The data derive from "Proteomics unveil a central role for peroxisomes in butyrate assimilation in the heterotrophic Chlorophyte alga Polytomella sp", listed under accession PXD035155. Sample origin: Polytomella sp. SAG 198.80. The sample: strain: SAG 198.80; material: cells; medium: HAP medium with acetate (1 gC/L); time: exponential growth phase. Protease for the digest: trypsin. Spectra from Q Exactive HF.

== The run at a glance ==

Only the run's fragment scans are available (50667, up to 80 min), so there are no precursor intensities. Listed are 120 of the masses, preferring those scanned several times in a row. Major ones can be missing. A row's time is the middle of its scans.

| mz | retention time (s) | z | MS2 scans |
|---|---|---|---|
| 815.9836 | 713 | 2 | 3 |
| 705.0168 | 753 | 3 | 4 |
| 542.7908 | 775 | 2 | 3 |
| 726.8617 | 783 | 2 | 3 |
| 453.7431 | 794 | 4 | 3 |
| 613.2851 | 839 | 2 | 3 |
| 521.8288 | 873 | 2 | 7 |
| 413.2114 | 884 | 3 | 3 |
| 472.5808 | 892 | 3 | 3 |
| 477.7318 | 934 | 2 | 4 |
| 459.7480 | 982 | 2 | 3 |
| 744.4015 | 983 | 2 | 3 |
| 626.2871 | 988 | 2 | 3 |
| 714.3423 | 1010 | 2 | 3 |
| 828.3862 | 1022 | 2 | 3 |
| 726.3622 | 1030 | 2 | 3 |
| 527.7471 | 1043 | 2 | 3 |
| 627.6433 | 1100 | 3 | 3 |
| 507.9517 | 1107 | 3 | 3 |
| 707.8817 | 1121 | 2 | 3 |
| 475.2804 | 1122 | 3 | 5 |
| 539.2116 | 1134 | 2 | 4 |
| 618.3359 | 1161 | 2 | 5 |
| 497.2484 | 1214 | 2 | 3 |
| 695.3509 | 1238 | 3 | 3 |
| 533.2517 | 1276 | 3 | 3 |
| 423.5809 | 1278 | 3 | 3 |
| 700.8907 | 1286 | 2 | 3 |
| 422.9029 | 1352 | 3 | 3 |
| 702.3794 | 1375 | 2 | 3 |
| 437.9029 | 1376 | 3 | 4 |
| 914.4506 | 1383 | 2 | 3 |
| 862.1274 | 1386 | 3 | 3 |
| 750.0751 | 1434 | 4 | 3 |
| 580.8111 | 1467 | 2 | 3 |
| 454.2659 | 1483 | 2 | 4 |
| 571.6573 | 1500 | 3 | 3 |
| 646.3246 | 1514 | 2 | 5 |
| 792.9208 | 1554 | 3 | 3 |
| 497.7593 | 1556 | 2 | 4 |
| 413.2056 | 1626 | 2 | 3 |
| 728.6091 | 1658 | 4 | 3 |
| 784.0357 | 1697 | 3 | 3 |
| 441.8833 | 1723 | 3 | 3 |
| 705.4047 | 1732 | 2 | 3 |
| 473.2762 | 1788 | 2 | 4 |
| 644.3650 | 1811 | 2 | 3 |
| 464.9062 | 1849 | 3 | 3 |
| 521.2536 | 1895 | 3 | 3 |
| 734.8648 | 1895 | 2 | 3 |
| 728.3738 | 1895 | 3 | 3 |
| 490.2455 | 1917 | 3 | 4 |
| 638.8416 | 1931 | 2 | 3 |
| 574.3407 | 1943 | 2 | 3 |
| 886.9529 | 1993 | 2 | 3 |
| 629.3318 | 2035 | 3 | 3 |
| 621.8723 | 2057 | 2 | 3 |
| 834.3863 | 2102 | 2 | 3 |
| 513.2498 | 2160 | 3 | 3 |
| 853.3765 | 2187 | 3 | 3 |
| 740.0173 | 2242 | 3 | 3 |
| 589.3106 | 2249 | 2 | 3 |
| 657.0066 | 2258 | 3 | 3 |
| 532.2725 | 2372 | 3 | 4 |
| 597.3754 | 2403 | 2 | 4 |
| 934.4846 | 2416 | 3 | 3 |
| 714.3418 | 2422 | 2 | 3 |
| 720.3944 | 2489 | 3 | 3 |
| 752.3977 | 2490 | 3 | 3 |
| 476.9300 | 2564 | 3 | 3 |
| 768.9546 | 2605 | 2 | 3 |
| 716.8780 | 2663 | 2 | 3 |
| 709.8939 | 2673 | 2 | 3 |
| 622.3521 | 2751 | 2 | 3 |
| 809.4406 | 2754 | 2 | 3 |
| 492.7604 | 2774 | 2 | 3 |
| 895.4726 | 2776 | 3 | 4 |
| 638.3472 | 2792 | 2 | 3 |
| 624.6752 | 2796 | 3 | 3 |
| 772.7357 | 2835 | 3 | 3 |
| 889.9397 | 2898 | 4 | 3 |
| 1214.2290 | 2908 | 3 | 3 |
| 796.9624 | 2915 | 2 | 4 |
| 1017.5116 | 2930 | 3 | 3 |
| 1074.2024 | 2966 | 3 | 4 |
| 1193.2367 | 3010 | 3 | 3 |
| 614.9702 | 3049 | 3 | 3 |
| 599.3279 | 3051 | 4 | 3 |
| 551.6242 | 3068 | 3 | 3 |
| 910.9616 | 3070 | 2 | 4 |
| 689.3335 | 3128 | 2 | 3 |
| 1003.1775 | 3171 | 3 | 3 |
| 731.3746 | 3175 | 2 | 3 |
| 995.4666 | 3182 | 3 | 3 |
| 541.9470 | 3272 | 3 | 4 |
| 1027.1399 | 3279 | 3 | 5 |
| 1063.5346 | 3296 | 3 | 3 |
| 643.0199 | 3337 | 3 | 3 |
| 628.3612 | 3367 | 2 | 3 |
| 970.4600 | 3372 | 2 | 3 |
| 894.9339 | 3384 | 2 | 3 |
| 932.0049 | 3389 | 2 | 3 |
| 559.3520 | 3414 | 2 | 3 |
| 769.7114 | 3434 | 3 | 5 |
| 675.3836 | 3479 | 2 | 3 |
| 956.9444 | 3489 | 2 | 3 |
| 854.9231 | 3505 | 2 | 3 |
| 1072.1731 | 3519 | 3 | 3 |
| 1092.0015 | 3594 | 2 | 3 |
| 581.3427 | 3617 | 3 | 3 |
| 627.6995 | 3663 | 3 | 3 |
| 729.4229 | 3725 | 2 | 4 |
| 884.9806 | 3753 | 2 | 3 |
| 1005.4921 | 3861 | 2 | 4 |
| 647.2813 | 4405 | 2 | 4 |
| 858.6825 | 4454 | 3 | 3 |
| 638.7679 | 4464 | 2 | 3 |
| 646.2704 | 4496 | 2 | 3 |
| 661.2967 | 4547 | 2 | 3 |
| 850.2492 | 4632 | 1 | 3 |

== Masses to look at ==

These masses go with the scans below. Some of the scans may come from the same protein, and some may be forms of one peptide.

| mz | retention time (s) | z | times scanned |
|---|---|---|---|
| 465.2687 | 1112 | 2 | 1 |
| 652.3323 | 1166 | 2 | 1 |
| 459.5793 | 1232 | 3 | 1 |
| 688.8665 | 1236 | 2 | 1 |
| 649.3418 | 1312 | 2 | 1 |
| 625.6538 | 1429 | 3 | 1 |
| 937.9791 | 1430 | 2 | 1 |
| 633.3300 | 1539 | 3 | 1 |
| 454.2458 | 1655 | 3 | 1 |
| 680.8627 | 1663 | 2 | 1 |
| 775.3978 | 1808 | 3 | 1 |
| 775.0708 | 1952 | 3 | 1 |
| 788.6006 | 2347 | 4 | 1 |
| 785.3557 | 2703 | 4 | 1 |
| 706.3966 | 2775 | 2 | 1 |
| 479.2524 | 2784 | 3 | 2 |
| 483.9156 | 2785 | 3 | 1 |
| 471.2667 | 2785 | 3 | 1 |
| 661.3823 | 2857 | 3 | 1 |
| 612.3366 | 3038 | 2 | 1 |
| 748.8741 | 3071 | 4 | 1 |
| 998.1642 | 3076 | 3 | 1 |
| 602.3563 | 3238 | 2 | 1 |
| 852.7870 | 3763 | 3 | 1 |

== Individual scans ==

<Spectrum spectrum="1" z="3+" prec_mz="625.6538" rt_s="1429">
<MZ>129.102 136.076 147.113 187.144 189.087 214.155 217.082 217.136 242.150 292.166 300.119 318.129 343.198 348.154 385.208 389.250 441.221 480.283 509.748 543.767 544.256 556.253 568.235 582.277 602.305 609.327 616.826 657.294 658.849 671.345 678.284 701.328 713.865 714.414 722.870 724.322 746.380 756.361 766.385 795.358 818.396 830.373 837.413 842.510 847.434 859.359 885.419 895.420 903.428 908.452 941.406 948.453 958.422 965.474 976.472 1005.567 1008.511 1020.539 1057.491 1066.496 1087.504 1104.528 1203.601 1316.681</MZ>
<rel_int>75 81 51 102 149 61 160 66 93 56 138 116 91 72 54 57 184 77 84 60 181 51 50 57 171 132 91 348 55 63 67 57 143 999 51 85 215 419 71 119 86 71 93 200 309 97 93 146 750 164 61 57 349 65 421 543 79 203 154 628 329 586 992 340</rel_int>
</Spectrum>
What each peak is:
147.113 y(1) +K
480.283 y(4) +AYV
609.327 y(5) +E
746.380 y(6) +H
847.434 y(7) +T
976.472 y(8) +E
1104.528 y(9) +Q
1203.601 y(10) +V
602.305 y(10)++
1316.681 y(11) +I
658.849 y(11)++
722.870 y(12)++ +Q
217.082 b(2) +SE
318.129 b(3) +T
129.102 y(1)-H2O
1087.504 y(9)-NH3
543.767 y(9)-H2O++
544.256 y(9)-NH3++
713.865 y(12)-H2O++
300.119 b(3)-H2O
189.087 a(2)
343.198 internal TLQ
136.076 Imm-Y
Call: SETLQIVQETHEAYVK, probability 0.99

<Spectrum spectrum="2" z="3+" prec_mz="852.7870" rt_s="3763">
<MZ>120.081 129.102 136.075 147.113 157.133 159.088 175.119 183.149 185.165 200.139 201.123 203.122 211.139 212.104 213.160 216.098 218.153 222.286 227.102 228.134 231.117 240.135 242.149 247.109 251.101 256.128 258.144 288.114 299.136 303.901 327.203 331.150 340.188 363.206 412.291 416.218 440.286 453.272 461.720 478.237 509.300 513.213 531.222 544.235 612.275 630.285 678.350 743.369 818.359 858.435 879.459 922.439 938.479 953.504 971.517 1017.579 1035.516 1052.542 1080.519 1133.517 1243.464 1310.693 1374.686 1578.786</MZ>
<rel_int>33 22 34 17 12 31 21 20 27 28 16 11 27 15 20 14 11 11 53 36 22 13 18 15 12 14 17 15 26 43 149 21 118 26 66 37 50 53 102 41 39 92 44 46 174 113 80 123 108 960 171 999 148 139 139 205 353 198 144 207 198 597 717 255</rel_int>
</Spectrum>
What each peak is:
147.113 y(1) +K
218.153 y(2) +A
478.237 y(4) +EM
678.350 y(6) +SI
922.439 y(8) +PM(ox)
461.720 y(8)++
1035.516 y(9) +L
1374.686 y(12) +PEL
953.504 y(17)++
213.160 b(2) +VI
327.203 b(3) +N
440.286 b(4) +I
129.102 y(1)-H2O
200.139 y(2)-H2O
201.123 y(2)-NH3
858.435 y(8)-CH4SO
971.517 y(9)-CH4SO
1052.542 b(10)-NH3
185.165 a(2)
412.291 a(4)
299.136 internal PNS
340.188 internal LPE
453.272 internal LPEL
531.222 internal PNSMT
Call: VINIPNSMTVLPELLPM(ox)SIEMAK, probability 0.99

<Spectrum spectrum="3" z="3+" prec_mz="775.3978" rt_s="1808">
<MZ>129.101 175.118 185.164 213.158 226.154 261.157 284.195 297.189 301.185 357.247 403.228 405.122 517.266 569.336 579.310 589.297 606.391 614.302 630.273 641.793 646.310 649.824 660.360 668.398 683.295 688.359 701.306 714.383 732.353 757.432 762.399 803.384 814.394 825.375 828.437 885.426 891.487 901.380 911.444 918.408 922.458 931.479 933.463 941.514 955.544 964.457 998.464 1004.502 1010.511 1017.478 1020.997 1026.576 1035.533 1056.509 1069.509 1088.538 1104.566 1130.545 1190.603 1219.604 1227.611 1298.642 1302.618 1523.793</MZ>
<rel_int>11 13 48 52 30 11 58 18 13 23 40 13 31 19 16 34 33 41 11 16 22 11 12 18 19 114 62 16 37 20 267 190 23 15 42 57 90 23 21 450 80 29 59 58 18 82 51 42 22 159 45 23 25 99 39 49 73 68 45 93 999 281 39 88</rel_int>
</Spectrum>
What each peak is:
175.118 y(1) +R
403.228 y(3) +VE
589.297 y(5) +AD
688.359 y(6) +V
803.384 y(7) +D
918.408 y(8) +N(deam)
1017.478 y(9) +V
1227.611 y(11) +PL
614.302 y(11)++
1298.642 y(12) +A
649.824 y(12)++
1523.793 y(14) +PK
762.399 y(14)++
964.457 y(18)++
1020.997 y(19)++ +I
1056.509 y(20)++ +A
213.158 b(2) +VI
284.195 b(3) +A
901.380 y(8)-NH3
185.164 a(2)
226.154 internal PK
297.189 internal PKA
405.122 internal SSDD
606.391 internal PKAPLV
Call: VIAISSDDPKAPLVN(deam)DVADVER, probability 0.99

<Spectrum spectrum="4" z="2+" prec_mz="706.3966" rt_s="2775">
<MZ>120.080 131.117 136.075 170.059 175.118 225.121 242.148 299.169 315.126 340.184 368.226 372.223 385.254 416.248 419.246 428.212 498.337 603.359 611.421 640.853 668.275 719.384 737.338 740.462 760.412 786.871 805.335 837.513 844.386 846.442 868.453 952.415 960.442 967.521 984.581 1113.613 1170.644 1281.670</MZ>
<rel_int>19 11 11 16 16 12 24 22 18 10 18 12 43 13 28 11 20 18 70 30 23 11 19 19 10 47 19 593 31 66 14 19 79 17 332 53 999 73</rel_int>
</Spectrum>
What each peak is:
175.118 y(1) +R
385.254 y(3) +PI
498.337 y(4) +L
611.421 y(5) +I
740.462 y(6) +E
837.513 y(7) +P
984.581 y(8) +F
1170.644 y(10) +GE
242.148 b(2) +IQ
299.169 b(3) +G
428.212 b(4) +E
368.226 y(3)-NH3
1281.670 y(11)-NH3
640.853 y(11)-H2O++
225.121 b(2)-NH3
315.126 internal QGE
340.184 internal PEI
120.080 Imm-F
Call: IQGEFPEILPIR, probability 0.99

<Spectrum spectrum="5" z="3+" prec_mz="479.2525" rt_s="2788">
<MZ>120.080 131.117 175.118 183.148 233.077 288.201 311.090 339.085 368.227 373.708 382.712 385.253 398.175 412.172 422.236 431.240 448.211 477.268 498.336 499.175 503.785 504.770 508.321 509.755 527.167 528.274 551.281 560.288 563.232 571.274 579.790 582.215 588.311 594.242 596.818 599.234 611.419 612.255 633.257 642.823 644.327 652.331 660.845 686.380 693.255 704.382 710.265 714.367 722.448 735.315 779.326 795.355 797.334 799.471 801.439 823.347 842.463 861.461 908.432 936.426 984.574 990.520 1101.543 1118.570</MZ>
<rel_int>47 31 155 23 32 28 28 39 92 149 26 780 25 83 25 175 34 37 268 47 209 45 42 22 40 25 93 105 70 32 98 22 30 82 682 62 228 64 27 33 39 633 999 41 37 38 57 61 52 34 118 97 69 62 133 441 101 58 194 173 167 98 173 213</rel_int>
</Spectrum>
Compared with scan 4, this peptide measures about 23.96 Da heavier. Recurring here: that scan's y(1), y(3), y(4) and y(5). Shifted by that mass: scan 4's y(7) to 861.461.
What each peak is:
175.118 y(1) +R
288.201 y(2) +I
385.253 y(3) +P
498.336 y(4) +L
611.419 y(5) +I
382.712 y(6)++ +E(al)
861.461 y(7) +P
431.240 y(7)++
504.770 y(8)++ +F
368.227 y(3)-NH3
373.708 y(6)-H2O++
422.236 y(7)-H2O++
990.520 y(8)-H2O
560.288 y(9)-H2O++
527.167 internal EFPE(al)
120.080 Imm-F
Call: IQGEFPEILPIR + an aluminium ion in place of three protons (+23.958 Da) (site open), probability 0.90

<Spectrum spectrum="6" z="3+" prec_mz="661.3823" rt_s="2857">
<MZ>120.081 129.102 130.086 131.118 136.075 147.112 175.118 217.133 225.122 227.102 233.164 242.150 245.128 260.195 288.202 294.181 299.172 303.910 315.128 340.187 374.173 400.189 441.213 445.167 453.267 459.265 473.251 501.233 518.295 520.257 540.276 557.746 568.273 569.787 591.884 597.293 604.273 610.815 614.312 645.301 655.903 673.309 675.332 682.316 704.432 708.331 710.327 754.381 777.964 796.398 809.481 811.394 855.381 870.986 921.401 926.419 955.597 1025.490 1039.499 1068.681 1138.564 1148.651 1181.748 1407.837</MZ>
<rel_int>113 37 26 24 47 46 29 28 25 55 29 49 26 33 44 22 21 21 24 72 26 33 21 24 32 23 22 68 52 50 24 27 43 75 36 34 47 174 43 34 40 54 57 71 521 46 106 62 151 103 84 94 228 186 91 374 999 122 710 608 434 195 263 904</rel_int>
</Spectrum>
Relative to scan 4, this peptide measures about 570.35 Da heavier. The peaks in common include that scan's b(2) and b(3). Shifted by that mass: scan 4's y(3) to 955.597 (y(8) here), y(4) to 1068.681 (y(9) here), y(5) to 1181.748 (y(10) here), y(7) to 1407.837 (y(12) here).
What each peak is:
147.112 y(1) +K
260.195 y(2) +I
955.597 y(8)
1068.681 y(9) +L
1181.748 y(10) +I
655.903 y(11)++ +E
1407.837 y(12) +P
704.432 y(12)++
777.964 y(13)++ +F
870.986 y(15)++ +GE
242.150 b(2) +IQ
299.172 b(3) +G
129.102 y(1)-H2O
130.086 y(1)-NH3
225.122 b(2)-NH3
217.133 internal FP-CO
227.102 internal PE
245.128 internal FP
315.128 internal QGE
340.187 internal PEI
374.173 internal EFP
453.267 internal PEIL
120.081 Imm-F
Call: IQGEFPEILPIRESLIK, probability 0.99

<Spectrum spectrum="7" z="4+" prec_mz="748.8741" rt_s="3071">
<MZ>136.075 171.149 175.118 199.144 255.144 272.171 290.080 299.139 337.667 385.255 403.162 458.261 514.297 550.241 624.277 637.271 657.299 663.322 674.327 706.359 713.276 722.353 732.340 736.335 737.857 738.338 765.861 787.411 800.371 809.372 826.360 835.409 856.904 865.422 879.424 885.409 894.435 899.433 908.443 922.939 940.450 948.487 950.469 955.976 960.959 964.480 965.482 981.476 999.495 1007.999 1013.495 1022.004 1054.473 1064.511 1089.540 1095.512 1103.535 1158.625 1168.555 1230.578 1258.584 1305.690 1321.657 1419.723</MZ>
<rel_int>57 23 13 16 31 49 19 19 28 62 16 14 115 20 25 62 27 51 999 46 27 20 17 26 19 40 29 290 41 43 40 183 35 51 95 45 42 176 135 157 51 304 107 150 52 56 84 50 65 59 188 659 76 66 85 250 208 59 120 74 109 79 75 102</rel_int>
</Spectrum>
What each peak is:
175.118 y(1) +R
272.171 y(2) +P
385.255 y(3) +I
514.297 y(4) +E
674.327 y(5) +C(cam)
337.667 y(5)++
787.411 y(6) +I
950.469 y(7) +Y
1064.511 y(8) +N
1321.657 y(11) +GSL
199.144 b(2) +VV
706.359 b(6)
835.409 b(7) +E
948.487 b(8) +I
1158.625 b(10) +PL
1305.690 b(11) +F
908.443 b(16)++
1022.004 b(18)++ +LN
1103.535 b(19)++ +Y
255.144 y(2)-NH3
657.299 y(5)-NH3
899.433 b(16)-H2O++
955.976 b(17)-H2O++
1013.495 b(18)-NH3++
171.149 a(2)
290.080 internal C(cam)E
403.162 internal IC(cam)E
550.241 internal PWHE
663.322 internal PWHEI
136.075 Imm-Y
Call: VVSPWHEIPLFNHDGSLNYIC(cam)EIPR, probability 0.99

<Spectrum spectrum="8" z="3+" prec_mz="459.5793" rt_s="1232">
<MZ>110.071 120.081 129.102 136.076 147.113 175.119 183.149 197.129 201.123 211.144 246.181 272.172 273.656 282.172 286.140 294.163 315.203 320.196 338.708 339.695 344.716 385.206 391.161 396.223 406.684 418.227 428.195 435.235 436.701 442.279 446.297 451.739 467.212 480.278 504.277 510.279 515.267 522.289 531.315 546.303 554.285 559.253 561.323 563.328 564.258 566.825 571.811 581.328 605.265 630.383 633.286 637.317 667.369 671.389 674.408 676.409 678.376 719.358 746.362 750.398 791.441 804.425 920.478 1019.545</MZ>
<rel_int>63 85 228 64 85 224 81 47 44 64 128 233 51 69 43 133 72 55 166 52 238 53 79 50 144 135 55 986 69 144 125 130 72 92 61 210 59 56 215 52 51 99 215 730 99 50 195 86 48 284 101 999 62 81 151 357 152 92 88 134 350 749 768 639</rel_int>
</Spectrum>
What each peak is:
175.119 y(1) +R
272.172 y(2) +P
435.235 y(3) +Y
563.328 y(4) +K
282.172 y(4)++
676.409 y(5) +L
338.708 y(5)++
791.441 y(6) +D
396.223 y(6)++
920.478 y(7) +E
1019.545 y(8) +V
510.279 y(8)++
566.825 y(9)++ +I
546.303 y(4)-NH3
273.656 y(4)-NH3++
451.739 y(7)-H2O++
522.289 b(5)-CH4SO
637.317 b(6)-CH4SO
750.398 b(7)-CH4SO
183.149 internal PI-CO
211.144 internal PI
554.285 internal PIVED
667.369 internal PIVEDL
136.076 Imm-Y
Call: M(ox)PIVEDLKYPR, probability 0.99

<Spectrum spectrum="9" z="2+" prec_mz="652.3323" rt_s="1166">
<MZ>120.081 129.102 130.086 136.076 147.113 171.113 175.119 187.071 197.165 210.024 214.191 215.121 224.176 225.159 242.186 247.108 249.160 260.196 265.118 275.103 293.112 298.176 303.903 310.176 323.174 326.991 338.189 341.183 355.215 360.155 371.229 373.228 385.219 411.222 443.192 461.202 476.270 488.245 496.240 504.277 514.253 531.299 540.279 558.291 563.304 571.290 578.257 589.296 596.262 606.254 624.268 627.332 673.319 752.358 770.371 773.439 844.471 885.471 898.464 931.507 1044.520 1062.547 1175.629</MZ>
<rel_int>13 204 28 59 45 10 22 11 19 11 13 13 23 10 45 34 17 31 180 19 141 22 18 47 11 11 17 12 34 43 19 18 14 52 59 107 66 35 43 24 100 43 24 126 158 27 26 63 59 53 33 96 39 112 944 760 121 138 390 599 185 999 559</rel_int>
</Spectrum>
What each peak is:
147.113 y(1) +K
310.176 y(2) +Y
411.222 y(3) +T
558.291 y(4) +F
673.319 y(5) +D
770.371 y(6) +P
898.464 y(7) +K
293.112 b(2) +EY
129.102 y(1)-H2O
130.086 y(1)-NH3
540.279 y(4)-H2O
752.358 y(6)-H2O
275.103 b(2)-H2O
265.118 a(2)
341.183 internal KPD
360.155 internal PDF
461.202 internal PDFT
624.268 internal PDFTY
120.081 Imm-F
136.076 Imm-Y
Call: EYIKPDFTYK, probability 0.99

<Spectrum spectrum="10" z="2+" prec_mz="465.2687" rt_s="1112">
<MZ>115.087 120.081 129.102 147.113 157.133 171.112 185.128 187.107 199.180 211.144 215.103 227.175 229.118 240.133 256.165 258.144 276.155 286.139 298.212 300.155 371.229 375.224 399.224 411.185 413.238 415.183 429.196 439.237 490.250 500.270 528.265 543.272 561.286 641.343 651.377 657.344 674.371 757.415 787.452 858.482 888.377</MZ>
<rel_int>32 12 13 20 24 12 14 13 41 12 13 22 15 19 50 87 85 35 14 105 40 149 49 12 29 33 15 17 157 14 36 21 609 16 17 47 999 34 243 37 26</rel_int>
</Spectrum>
What each peak is:
147.113 y(1) +K
276.155 y(2) +E
375.224 y(3) +V
490.250 y(4) +D
561.286 y(5) +A
674.371 y(6) +L
787.452 y(7) +I
256.165 b(3) +AAI
129.102 y(1)-H2O
258.144 y(2)-H2O
543.272 y(5)-H2O
657.344 y(6)-NH3
115.087 a(2)
157.133 internal AI-CO
185.128 internal AI
187.107 internal DV-CO
199.180 internal IL-CO
215.103 internal DV
227.175 internal IL
229.118 internal VE
286.139 internal ADV
298.212 internal AIL
300.155 internal LAD
399.224 internal LADV
413.238 internal ILAD
415.183 internal ADVE
Call: AAILADVEK, probability 0.99

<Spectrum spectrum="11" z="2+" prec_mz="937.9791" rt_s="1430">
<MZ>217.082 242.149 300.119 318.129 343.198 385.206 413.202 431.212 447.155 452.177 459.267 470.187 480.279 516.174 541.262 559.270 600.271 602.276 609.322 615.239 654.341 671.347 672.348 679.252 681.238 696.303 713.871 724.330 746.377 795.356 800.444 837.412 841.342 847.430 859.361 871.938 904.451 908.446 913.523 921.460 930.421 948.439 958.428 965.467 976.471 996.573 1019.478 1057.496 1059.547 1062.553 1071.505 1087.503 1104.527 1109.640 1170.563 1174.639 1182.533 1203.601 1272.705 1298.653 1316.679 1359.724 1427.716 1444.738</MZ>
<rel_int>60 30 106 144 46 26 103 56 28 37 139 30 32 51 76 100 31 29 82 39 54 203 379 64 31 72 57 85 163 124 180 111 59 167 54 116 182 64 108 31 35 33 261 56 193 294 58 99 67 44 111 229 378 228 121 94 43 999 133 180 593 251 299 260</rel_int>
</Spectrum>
The same neutral mass as scan 1, in a different charge state and at about the same time. Shared peaks include scan 1's y(4), y(5), y(6), y(7), y(8), y(9), y(10) and y(11).
What each peak is:
480.279 y(4)
609.322 y(5) +E
746.377 y(6) +H
847.430 y(7) +T
976.471 y(8) +E
1104.527 y(9) +Q
1203.601 y(10) +V
1316.679 y(11) +I
1444.738 y(12) +Q
217.082 b(2) +SE
318.129 b(3) +T
431.212 b(4) +L
559.270 b(5) +Q
672.348 b(6) +I
1087.503 y(9)-NH3
1427.716 y(12)-NH3
713.871 y(12)-H2O++
300.119 b(3)-H2O
413.202 b(4)-H2O
541.262 b(5)-H2O
654.341 b(6)-H2O
242.149 internal LQ
343.198 internal TLQ
Call: SETLQIVQETHEAYVK, probability 0.99

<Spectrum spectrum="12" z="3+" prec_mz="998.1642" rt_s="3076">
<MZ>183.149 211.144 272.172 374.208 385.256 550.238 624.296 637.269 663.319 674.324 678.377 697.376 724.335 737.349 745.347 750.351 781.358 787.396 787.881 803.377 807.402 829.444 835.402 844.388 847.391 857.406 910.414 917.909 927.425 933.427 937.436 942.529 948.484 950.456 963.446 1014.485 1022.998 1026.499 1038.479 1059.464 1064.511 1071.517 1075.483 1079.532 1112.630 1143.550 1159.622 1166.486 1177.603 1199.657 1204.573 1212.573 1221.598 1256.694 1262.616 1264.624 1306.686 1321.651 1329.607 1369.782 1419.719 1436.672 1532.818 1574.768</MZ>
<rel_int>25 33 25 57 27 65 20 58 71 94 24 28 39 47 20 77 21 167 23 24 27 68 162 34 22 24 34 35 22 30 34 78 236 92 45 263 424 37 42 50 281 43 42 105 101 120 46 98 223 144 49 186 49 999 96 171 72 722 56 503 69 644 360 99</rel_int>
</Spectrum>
Same neutral mass as scan 7, in a different charge state and at about the same time. The peaks in common include scan 7's b(8), y(2), y(3), y(5), y(6), y(7), y(8) and y(11).
What each peak is:
272.172 y(2) +PR
385.256 y(3) +I
674.324 y(5) +C(cam)E
787.396 y(6) +I
950.456 y(7) +Y
1064.511 y(8) +N
1177.603 y(9) +L
1264.624 y(10) +S
1321.651 y(11) +G
1436.672 y(12) +D
844.388 y(14)++ +NH
1022.998 y(17)++ +PLF
1079.532 y(18)++ +I
1212.573 y(20)++ +HE
835.402 b(7)
948.484 b(8) +I
1419.719 b(12)
624.296 y(10)-NH3++
1014.485 y(17)-NH3++
183.149 internal IP-CO
211.144 internal IP
550.238 internal PWHE
663.319 internal PWHEI
724.335 internal PLFNHD
Call: VVSPWHEIPLFNHDGSLNYIC(cam)EIPR, probability 0.99

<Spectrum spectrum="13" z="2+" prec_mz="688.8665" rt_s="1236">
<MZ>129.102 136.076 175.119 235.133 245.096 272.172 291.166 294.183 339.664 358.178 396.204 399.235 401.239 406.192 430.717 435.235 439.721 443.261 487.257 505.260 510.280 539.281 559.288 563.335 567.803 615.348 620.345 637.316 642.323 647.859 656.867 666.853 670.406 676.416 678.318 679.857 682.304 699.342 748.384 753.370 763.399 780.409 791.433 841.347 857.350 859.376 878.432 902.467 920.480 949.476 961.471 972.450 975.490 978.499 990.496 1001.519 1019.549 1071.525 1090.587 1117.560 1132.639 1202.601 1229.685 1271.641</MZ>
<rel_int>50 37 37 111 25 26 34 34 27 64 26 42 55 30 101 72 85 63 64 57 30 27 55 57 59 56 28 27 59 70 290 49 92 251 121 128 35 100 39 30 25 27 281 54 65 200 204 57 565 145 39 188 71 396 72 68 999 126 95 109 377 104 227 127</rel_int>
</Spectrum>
Same neutral mass as scan 8, at another charge and at about the same time. The peaks in common include that scan's y(2), y(3), y(4), y(5), y(6), y(7), y(8) and y(8)++.
What each peak is:
175.119 y(1) +R
272.172 y(2) +P
435.235 y(3) +Y
563.335 y(4) +K
676.416 y(5) +L
791.433 y(6) +D
920.480 y(7) +E
1019.549 y(8) +V
510.280 y(8)++
1132.639 y(9) +I
1229.685 y(10) +P
615.348 y(10)++
245.096 b(2) +M(ox)P
358.178 b(3) +I
1202.601 b(10)
902.467 y(7)-H2O
294.183 b(3)-CH4SO
637.316 b(6)-CH4SO
656.867 p-CH4SO++
679.857 p-H2O++
136.076 Imm-Y
Call: M(ox)PIVEDLKYPR, probability 0.99

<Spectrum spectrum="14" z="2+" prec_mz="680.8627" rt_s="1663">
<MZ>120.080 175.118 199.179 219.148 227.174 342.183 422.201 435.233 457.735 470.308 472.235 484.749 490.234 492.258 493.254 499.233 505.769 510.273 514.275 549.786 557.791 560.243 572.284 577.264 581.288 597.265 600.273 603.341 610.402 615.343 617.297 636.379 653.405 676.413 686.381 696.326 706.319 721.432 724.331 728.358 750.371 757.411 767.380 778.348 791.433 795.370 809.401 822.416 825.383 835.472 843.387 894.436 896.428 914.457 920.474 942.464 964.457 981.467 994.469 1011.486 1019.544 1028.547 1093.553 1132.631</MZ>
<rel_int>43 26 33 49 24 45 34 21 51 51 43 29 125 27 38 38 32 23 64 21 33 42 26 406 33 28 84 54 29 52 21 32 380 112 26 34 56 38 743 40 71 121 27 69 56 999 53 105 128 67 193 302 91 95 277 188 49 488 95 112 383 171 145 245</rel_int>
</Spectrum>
Relative to scan 8, the neutral mass is about 16.01 Da lighter. Recurring here: scan 8's y(1), y(3), y(5), y(6), y(7), y(8) and y(8)++.
What each peak is:
175.118 y(1) +R
435.233 y(3) +YP
676.413 y(5) +LK
791.433 y(6) +D
920.474 y(7) +E
1019.544 y(8) +V
510.273 y(8)++
1132.631 y(9) +I
615.343 y(10)++ +P
342.183 b(3) +MPI
Call: MPIVEDLKYPR, probability 0.99
Another precursor seems to contribute: FVDHTKDVLSVAFSSNNR, 3+, precursor 679.34. Ions: y(4) 490.234, y(5) 577.264, b(5) 600.273, y(6) 724.331, y(7) 795.370, b(7) 843.387, y(8) 894.436, b(8) 942.464, y(9) 981.467

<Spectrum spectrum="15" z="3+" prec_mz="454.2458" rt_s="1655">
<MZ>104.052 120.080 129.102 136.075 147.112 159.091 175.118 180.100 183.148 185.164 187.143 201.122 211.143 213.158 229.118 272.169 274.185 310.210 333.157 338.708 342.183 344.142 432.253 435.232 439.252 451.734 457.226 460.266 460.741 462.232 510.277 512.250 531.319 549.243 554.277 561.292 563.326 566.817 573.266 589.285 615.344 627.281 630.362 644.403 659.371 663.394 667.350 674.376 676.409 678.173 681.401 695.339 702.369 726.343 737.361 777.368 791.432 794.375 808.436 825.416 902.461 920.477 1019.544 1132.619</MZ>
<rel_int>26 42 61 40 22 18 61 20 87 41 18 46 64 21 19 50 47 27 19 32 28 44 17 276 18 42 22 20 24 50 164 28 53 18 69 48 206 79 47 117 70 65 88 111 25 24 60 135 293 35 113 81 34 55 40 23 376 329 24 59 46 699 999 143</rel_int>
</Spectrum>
Same neutral mass as scan 14, in a different charge state and at about the same time. Recurring here: scan 14's y(3), y(5), y(6), y(7), y(8), y(8)++, y(9) and y(10)++.
What each peak is:
175.118 y(1) +R
272.169 y(2) +P
435.232 y(3) +Y
563.326 y(4) +K
676.409 y(5) +L
338.708 y(5)++
791.432 y(6) +D
920.477 y(7) +E
460.741 y(7)++
1019.544 y(8) +V
510.277 y(8)++
1132.619 y(9) +I
566.817 y(9)++
615.344 y(10)++ +P
342.183 b(3) +MPI
902.461 y(7)-H2O
451.734 y(7)-H2O++
183.148 internal PI-CO
185.164 internal IV-CO
201.122 internal VE-CO
211.143 internal PI
213.158 internal IV
229.118 internal VE
310.210 internal PIV
344.142 internal VED
439.252 internal PIVE
457.226 internal IVED
554.277 internal PIVED
104.052 Imm-M
136.075 Imm-Y
Call: MPIVEDLKYPR, probability 0.99

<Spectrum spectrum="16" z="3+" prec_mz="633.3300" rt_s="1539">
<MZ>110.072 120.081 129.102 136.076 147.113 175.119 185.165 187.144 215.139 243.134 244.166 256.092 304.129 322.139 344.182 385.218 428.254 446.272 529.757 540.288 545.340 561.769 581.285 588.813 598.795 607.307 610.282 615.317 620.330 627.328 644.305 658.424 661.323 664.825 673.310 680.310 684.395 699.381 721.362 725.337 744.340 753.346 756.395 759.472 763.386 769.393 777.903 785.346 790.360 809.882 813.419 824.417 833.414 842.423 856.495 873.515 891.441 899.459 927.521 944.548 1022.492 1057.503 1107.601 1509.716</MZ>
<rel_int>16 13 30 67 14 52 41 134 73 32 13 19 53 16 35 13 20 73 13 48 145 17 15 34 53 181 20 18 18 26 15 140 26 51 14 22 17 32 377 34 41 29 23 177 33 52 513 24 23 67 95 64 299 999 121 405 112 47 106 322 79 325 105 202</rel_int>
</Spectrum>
What each peak is:
175.119 y(1) +R
540.288 y(4) +HLD
1057.503 y(9)
607.307 y(10)++ +R
664.825 y(11)++ +D
721.362 y(12)++ +L
777.903 y(13)++ +I
842.423 y(14)++ +E
215.139 b(2) +TL
344.182 b(3) +E
385.218 y(3)-H2O
598.795 y(10)-NH3++
769.393 y(13)-NH3++
833.414 y(14)-H2O++
187.144 a(2)
627.328 p-H2O+++
243.134 internal LE
110.072 Imm-H
136.076 Imm-Y
Call: TLEILDRPGAYEHLDR, probability 0.99
Another precursor seems to contribute: GTYANTLVTGIR, 2+, precursor 633.34. Ions: b(3) 322.139, y(4) 446.272, y(5) 545.340, y(6) 658.424, y(7) 759.472, y(8) 873.515, y(9) 944.548

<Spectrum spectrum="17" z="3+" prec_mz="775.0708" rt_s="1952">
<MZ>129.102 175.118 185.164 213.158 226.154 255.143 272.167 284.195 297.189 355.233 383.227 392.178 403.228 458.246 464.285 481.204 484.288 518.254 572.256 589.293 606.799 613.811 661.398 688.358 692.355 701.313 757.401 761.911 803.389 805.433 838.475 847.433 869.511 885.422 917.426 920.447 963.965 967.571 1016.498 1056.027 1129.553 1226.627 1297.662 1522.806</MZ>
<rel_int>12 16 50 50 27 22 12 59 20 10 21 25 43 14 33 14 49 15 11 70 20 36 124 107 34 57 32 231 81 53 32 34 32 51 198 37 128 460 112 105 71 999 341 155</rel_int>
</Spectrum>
Compared with scan 3, this peptide measures about 0.98 Da lighter. Shared peaks include scan 3's b(2), b(3), y(1), y(3), y(5), y(6) and y(7). Moved by the same mass, divided by the ion's charge: that scan's y(8) to 917.426, y(9) to 1016.498, y(11) to 1226.627, y(11)++ to 613.811, y(12) to 1297.662.
What each peak is:
175.118 y(1) +R
403.228 y(3) +VE
518.254 y(4) +D
589.293 y(5) +A
688.358 y(6) +V
803.389 y(7) +D
917.426 y(8) +N
1016.498 y(9) +V
1226.627 y(11) +PL
613.811 y(11)++
1297.662 y(12) +A
1522.806 y(14) +PK
761.911 y(14)++
920.447 y(17)++ +SDD
963.965 y(18)++ +S
1056.027 y(20)++ +AI
213.158 b(2) +VI
284.195 b(3) +A
572.256 y(5)-NH3
185.164 a(2)
226.154 internal PK
297.189 internal PKA
Call: VIAISSDDPKAPLVNDVADVER, probability 0.99

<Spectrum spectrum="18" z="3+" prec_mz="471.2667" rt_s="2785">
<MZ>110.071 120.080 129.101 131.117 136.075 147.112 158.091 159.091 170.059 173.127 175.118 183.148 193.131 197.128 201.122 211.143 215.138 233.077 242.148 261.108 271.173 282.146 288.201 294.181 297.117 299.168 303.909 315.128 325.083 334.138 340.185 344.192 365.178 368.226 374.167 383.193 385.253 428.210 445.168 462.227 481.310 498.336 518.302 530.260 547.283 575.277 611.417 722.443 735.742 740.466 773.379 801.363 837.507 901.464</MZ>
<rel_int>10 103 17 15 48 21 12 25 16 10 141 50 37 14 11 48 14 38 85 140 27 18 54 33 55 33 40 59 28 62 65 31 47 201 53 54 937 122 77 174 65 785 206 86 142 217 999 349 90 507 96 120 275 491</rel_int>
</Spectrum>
Same neutral mass as scan 4, at another charge and at about the same time. Shared peaks include scan 4's b(3), b(4), y(1), y(3), y(4), y(5), y(6) and y(7).
What each peak is:
175.118 y(1) +R
288.201 y(2) +I
385.253 y(3) +P
193.131 y(3)++
498.336 y(4) +L
611.417 y(5) +I
740.466 y(6) +E
837.507 y(7) +P
242.148 b(2) +IQ
299.168 b(3) +G
428.210 b(4) +E
575.277 b(5) +F
801.363 b(7) +PE
158.091 y(1)-NH3
368.226 y(3)-NH3
481.310 y(4)-NH3
722.443 y(6)-H2O
282.146 b(3)-NH3
271.173 a(3)
547.283 a(5)
773.379 a(7)
183.148 internal LP-CO
211.143 internal LP
297.117 internal QGE-H2O
315.128 internal QGE
334.138 internal GEF
340.185 internal PEI
374.167 internal EFP
120.080 Imm-F
Call: IQGEFPEILPIR, probability 0.99

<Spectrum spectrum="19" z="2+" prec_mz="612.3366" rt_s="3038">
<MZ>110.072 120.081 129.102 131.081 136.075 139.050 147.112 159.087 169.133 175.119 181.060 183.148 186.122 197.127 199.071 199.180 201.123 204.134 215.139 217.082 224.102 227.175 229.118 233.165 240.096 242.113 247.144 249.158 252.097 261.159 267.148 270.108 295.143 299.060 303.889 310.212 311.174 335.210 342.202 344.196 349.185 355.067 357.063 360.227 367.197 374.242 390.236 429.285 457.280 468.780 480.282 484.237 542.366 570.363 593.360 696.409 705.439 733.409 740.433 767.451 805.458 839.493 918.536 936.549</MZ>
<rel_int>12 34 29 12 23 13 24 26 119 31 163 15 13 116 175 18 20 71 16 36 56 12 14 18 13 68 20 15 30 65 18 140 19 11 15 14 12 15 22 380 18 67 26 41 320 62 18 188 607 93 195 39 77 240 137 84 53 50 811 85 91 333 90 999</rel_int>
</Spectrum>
What each peak is:
147.112 y(1) +K
204.134 y(2) +G
367.197 y(3) +Y
480.282 y(4) +I
593.360 y(5) +L
740.433 y(6) +F
839.493 y(7) +V
936.549 y(8) +P
468.780 y(8)++
217.082 b(2) +(ac)-SS
484.237 b(5) +APV
129.102 y(1)-H2O
186.122 y(2)-H2O
349.185 y(3)-H2O
199.071 b(2)-H2O
270.108 b(3)-H2O
169.133 internal PV-CO
197.127 internal PV
199.180 internal LI-CO
227.175 internal LI
233.165 internal FL-CO
247.144 internal VF
261.159 internal FL
344.196 internal PVF
360.227 internal VFL
374.242 internal FLI
390.236 internal LIY
457.280 internal PVFL
570.363 internal PVFLI
120.081 Imm-F
136.075 Imm-Y
Call: (ac)-SSAPVFLIYGK, probability 0.99

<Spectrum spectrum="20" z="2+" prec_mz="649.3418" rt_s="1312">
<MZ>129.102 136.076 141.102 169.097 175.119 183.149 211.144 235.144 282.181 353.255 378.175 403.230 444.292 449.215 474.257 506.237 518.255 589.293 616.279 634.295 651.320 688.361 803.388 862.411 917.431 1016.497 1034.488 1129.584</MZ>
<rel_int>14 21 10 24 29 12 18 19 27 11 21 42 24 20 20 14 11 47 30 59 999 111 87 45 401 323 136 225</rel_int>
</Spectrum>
Relative to scan 17, the neutral mass is about 1025.52 Da lighter. Recurring here: scan 17's y(1), y(3), y(4), y(5), y(6), y(7), y(8) and y(9).
What each peak is:
175.119 y(1) +R
403.230 y(3) +VE
518.255 y(4) +D
589.293 y(5) +A
688.361 y(6) +V
803.388 y(7) +D
917.431 y(8) +N
1016.497 y(9) +V
1129.584 y(10) +L
169.097 b(2) +AP
282.181 b(3) +L
141.102 a(2)
183.149 internal PL-CO
211.144 internal PL
Call: APLVNDVADVER, probability 0.99

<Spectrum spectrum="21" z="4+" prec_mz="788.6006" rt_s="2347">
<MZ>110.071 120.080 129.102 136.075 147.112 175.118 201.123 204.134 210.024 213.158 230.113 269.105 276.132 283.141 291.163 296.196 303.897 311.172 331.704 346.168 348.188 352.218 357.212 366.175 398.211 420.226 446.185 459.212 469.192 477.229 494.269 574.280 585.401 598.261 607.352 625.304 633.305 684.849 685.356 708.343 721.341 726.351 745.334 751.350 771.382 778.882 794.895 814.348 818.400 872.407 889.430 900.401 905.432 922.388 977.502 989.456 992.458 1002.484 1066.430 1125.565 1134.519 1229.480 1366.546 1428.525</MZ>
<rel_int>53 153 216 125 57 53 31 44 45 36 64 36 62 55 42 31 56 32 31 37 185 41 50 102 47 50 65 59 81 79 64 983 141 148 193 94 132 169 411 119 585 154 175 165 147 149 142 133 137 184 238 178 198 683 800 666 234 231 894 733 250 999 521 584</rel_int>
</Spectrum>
What each peak is:
147.112 y(1) +K
204.134 y(2) +G
291.163 y(3) +S
348.188 y(4) +G
477.229 y(5) +E
574.280 y(6) +P
721.341 y(7) +F
1066.430 y(10) +DDD
1229.480 y(11) +Y
1366.546 y(12) +H
922.388 y(16)++
357.212 b(3) +LKD
607.352 b(5) +IH
420.226 b(7)++ +MT
129.102 y(1)-H2O
459.212 y(5)-H2O
230.113 y(5)-H2O++
269.105 internal HM
366.175 internal DIH
494.269 internal KDIH
110.071 Imm-H
120.080 Imm-F
136.075 Imm-Y
Call: LKDIHMTYFGTGC(cam)IFHYDDDFPEGSGK with an M+1 precursor, probability 0.99

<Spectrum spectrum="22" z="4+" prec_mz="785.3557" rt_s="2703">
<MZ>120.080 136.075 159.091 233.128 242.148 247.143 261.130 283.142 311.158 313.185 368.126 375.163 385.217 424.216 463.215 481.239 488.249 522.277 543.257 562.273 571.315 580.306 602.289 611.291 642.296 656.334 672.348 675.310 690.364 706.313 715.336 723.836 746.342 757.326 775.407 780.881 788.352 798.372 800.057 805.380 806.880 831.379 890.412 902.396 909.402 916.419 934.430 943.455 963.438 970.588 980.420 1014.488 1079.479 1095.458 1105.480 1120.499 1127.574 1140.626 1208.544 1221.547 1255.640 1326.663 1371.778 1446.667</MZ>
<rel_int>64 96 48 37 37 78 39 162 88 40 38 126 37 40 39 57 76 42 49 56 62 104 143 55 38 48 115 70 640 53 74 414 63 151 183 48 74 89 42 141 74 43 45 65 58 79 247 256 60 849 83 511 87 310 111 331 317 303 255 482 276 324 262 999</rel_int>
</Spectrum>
What each peak is:
385.217 y(3) +THK
522.277 y(4) +H
690.364 y(6) +PA
805.380 y(7) +D
934.430 y(8) +E
1120.499 y(9) +W
1221.547 y(10) +T
611.291 y(10)++
675.310 y(11)++ +Q
1446.667 y(12) +P
723.836 y(12)++
798.372 b(6)
672.348 y(6)-H2O
788.352 y(7)-NH3
916.419 y(8)-H2O
602.289 y(10)-H2O++
715.336 y(12)-NH3++
1105.480 y(18)-NH3++
283.142 a(2)
368.126 internal YGM(ox)
375.163 internal PYN
488.249 internal PYNI
120.080 Imm-F
136.075 Imm-Y
159.091 Imm-W
Call: FYPYNINWNYGM(ox)LPQTWEDPAHTHK, probability 0.90

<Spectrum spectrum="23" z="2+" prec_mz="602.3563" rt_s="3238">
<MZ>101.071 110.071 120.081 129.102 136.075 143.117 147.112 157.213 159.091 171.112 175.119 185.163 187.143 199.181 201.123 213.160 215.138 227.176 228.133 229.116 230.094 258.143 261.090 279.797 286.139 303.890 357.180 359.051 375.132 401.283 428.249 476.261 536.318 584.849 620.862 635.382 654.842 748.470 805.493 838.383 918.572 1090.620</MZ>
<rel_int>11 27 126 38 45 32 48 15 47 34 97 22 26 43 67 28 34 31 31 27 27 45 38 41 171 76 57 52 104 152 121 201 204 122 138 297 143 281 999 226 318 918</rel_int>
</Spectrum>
What each peak is:
175.119 y(1) +R
536.318 y(4) +TLF
635.382 y(5) +V
748.470 y(6) +L
805.493 y(7) +G
918.572 y(8) +L
1090.620 y(10) +GD
171.112 b(2) +IG
286.139 b(3) +D
143.117 a(2)
258.143 a(3)
185.163 internal LV-CO
187.143 internal TL-CO
201.123 internal VT
213.160 internal LV
215.138 internal TL
229.116 internal DL
120.081 Imm-F
Call: IGDLGLVTLFR, probability 0.99

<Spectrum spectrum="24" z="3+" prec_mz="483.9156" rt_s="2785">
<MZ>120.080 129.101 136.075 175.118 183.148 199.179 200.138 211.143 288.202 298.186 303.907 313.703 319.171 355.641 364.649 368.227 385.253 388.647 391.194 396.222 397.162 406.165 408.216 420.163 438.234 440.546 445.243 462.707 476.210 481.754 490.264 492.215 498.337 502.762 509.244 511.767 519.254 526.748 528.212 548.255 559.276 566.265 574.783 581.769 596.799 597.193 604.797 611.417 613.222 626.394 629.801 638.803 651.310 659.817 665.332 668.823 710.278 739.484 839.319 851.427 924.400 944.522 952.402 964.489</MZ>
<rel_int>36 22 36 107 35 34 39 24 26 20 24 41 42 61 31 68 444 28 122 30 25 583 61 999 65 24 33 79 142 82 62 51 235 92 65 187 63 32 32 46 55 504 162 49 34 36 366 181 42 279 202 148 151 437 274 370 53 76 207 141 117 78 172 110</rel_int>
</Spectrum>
Compared with scan 4, this peptide measures about 37.95 Da heavier. Recurring here: scan 4's y(1), y(3), y(4) and y(5).
What each peak is:
175.118 y(1) +R
288.202 y(2) +I
385.253 y(3) +P
498.337 y(4) +L
611.417 y(5) +I
604.797 y(10)++
668.823 y(11)++ +Q
613.222 b(5)
710.278 b(6) +P
839.319 b(7) +E
952.402 b(8) +I
368.227 y(3)-NH3
659.817 y(11)-H2O++
924.400 a(8)
120.080 Imm-F
Call: IQGEFPEILPIR + a calcium ion in place of two protons (+37.947 Da) (site open), probability 0.90

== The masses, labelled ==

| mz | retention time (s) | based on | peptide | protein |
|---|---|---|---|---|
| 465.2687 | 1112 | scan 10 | AAILADVEK | RmlD-like substrate binding domain-containing protein (A0A7S0YFU6) |
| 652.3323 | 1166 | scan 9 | EYIKPDFTYK | RmlD-like substrate binding domain-containing protein (A0A7S0YFU6) |
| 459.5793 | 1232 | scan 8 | M(ox)PIVEDLKYPR | RmlD-like substrate binding domain-containing protein (A0A7S0YFU6) |
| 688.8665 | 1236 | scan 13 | M(ox)PIVEDLKYPR | RmlD-like substrate binding domain-containing protein (A0A7S0YFU6) |
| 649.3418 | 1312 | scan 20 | APLVNDVADVER | inorganic diphosphatase (A0A7S0YIG5) |
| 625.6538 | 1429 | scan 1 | SETLQIVQETHEAYVK | inorganic diphosphatase (A0A7S0YIG5) |
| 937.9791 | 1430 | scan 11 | SETLQIVQETHEAYVK | inorganic diphosphatase (A0A7S0YIG5) |
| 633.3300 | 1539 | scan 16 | TLEILDRPGAYEHLDR | glutamate-1-semialdehyde 2,1-aminomutase (A0A7S0VNN4) |
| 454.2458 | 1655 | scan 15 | MPIVEDLKYPR | RmlD-like substrate binding domain-containing protein (A0A7S0YFU6) |
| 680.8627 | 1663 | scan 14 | MPIVEDLKYPR | RmlD-like substrate binding domain-containing protein (A0A7S0YFU6) |
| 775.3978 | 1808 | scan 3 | VIAISSDDPKAPLVN(deam)DVADVER | inorganic diphosphatase (A0A7S0YIG5) |
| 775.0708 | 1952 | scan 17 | VIAISSDDPKAPLVNDVADVER | inorganic diphosphatase (A0A7S0YIG5) |
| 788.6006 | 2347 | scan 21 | LKDIHMTYFGTGC(cam)IFHYDDDFPEGSGK with an M+1 precursor | RmlD-like substrate binding domain-containing protein (A0A7S0YFU6) |
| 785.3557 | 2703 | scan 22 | FYPYNINWNYGM(ox)LPQTWEDPAHTHK | inorganic diphosphatase (A0A7S0YIG5) |
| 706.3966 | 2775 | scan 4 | IQGEFPEILPIR | RmlD-like substrate binding domain-containing protein (A0A7S0YFU6) |
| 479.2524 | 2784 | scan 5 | IQGEFPEILPIR plus an aluminium ion in place of three protons (+23.958 Da), site not determined | RmlD-like substrate binding domain-containing protein (A0A7S0YFU6) |
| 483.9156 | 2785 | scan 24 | IQGEFPEILPIR and a calcium ion in place of two protons (+37.947 Da), position not fixed by the fragments | RmlD-like substrate binding domain-containing protein (A0A7S0YFU6) |
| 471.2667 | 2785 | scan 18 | IQGEFPEILPIR | RmlD-like substrate binding domain-containing protein (A0A7S0YFU6) |
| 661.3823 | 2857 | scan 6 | IQGEFPEILPIRESLIK | RmlD-like substrate binding domain-containing protein (A0A7S0YFU6) |
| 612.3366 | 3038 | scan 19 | (ac)-SSAPVFLIYGK | RmlD-like substrate binding domain-containing protein (A0A7S0YFU6) |
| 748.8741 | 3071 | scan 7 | VVSPWHEIPLFNHDGSLNYIC(cam)EIPR | inorganic diphosphatase (A0A7S0YIG5) |
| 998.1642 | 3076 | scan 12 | VVSPWHEIPLFNHDGSLNYIC(cam)EIPR | inorganic diphosphatase (A0A7S0YIG5) |
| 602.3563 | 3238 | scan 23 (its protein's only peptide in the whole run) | IGDLGLVTLFR | non-specific serine/threonine protein kinase (A0A7S0UZV9) (rests on one peptide) |
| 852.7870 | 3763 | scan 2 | VINIPNSMTVLPELLPM(ox)SIEMAK | RmlD-like substrate binding domain-containing protein (A0A7S0YFU6) |

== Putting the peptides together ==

- Scans 1, 3, 7, 11, 12, 17, 20 and 22: 5 peptides of inorganic diphosphatase (PPAR00522_LOCUS8667, A0A7S0YIG5, Polytomella parva). These scans cover residues 70-94, 122-146, 193-214 and 251-266 of its 281 residues.
- Scans 2, 4, 5, 6, 8, 9, 10, 13, 14, 15, 18, 19, 21 and 24: 8 peptides of RmlD-like substrate binding domain-containing protein (PPAR00522_LOCUS10480, A0A7S0YFU6, Polytomella parva). These scans cover residues 2-12, 42-50, 95-121, 160-170, 182-204, 230-239 and 264-280 of its 297 residues.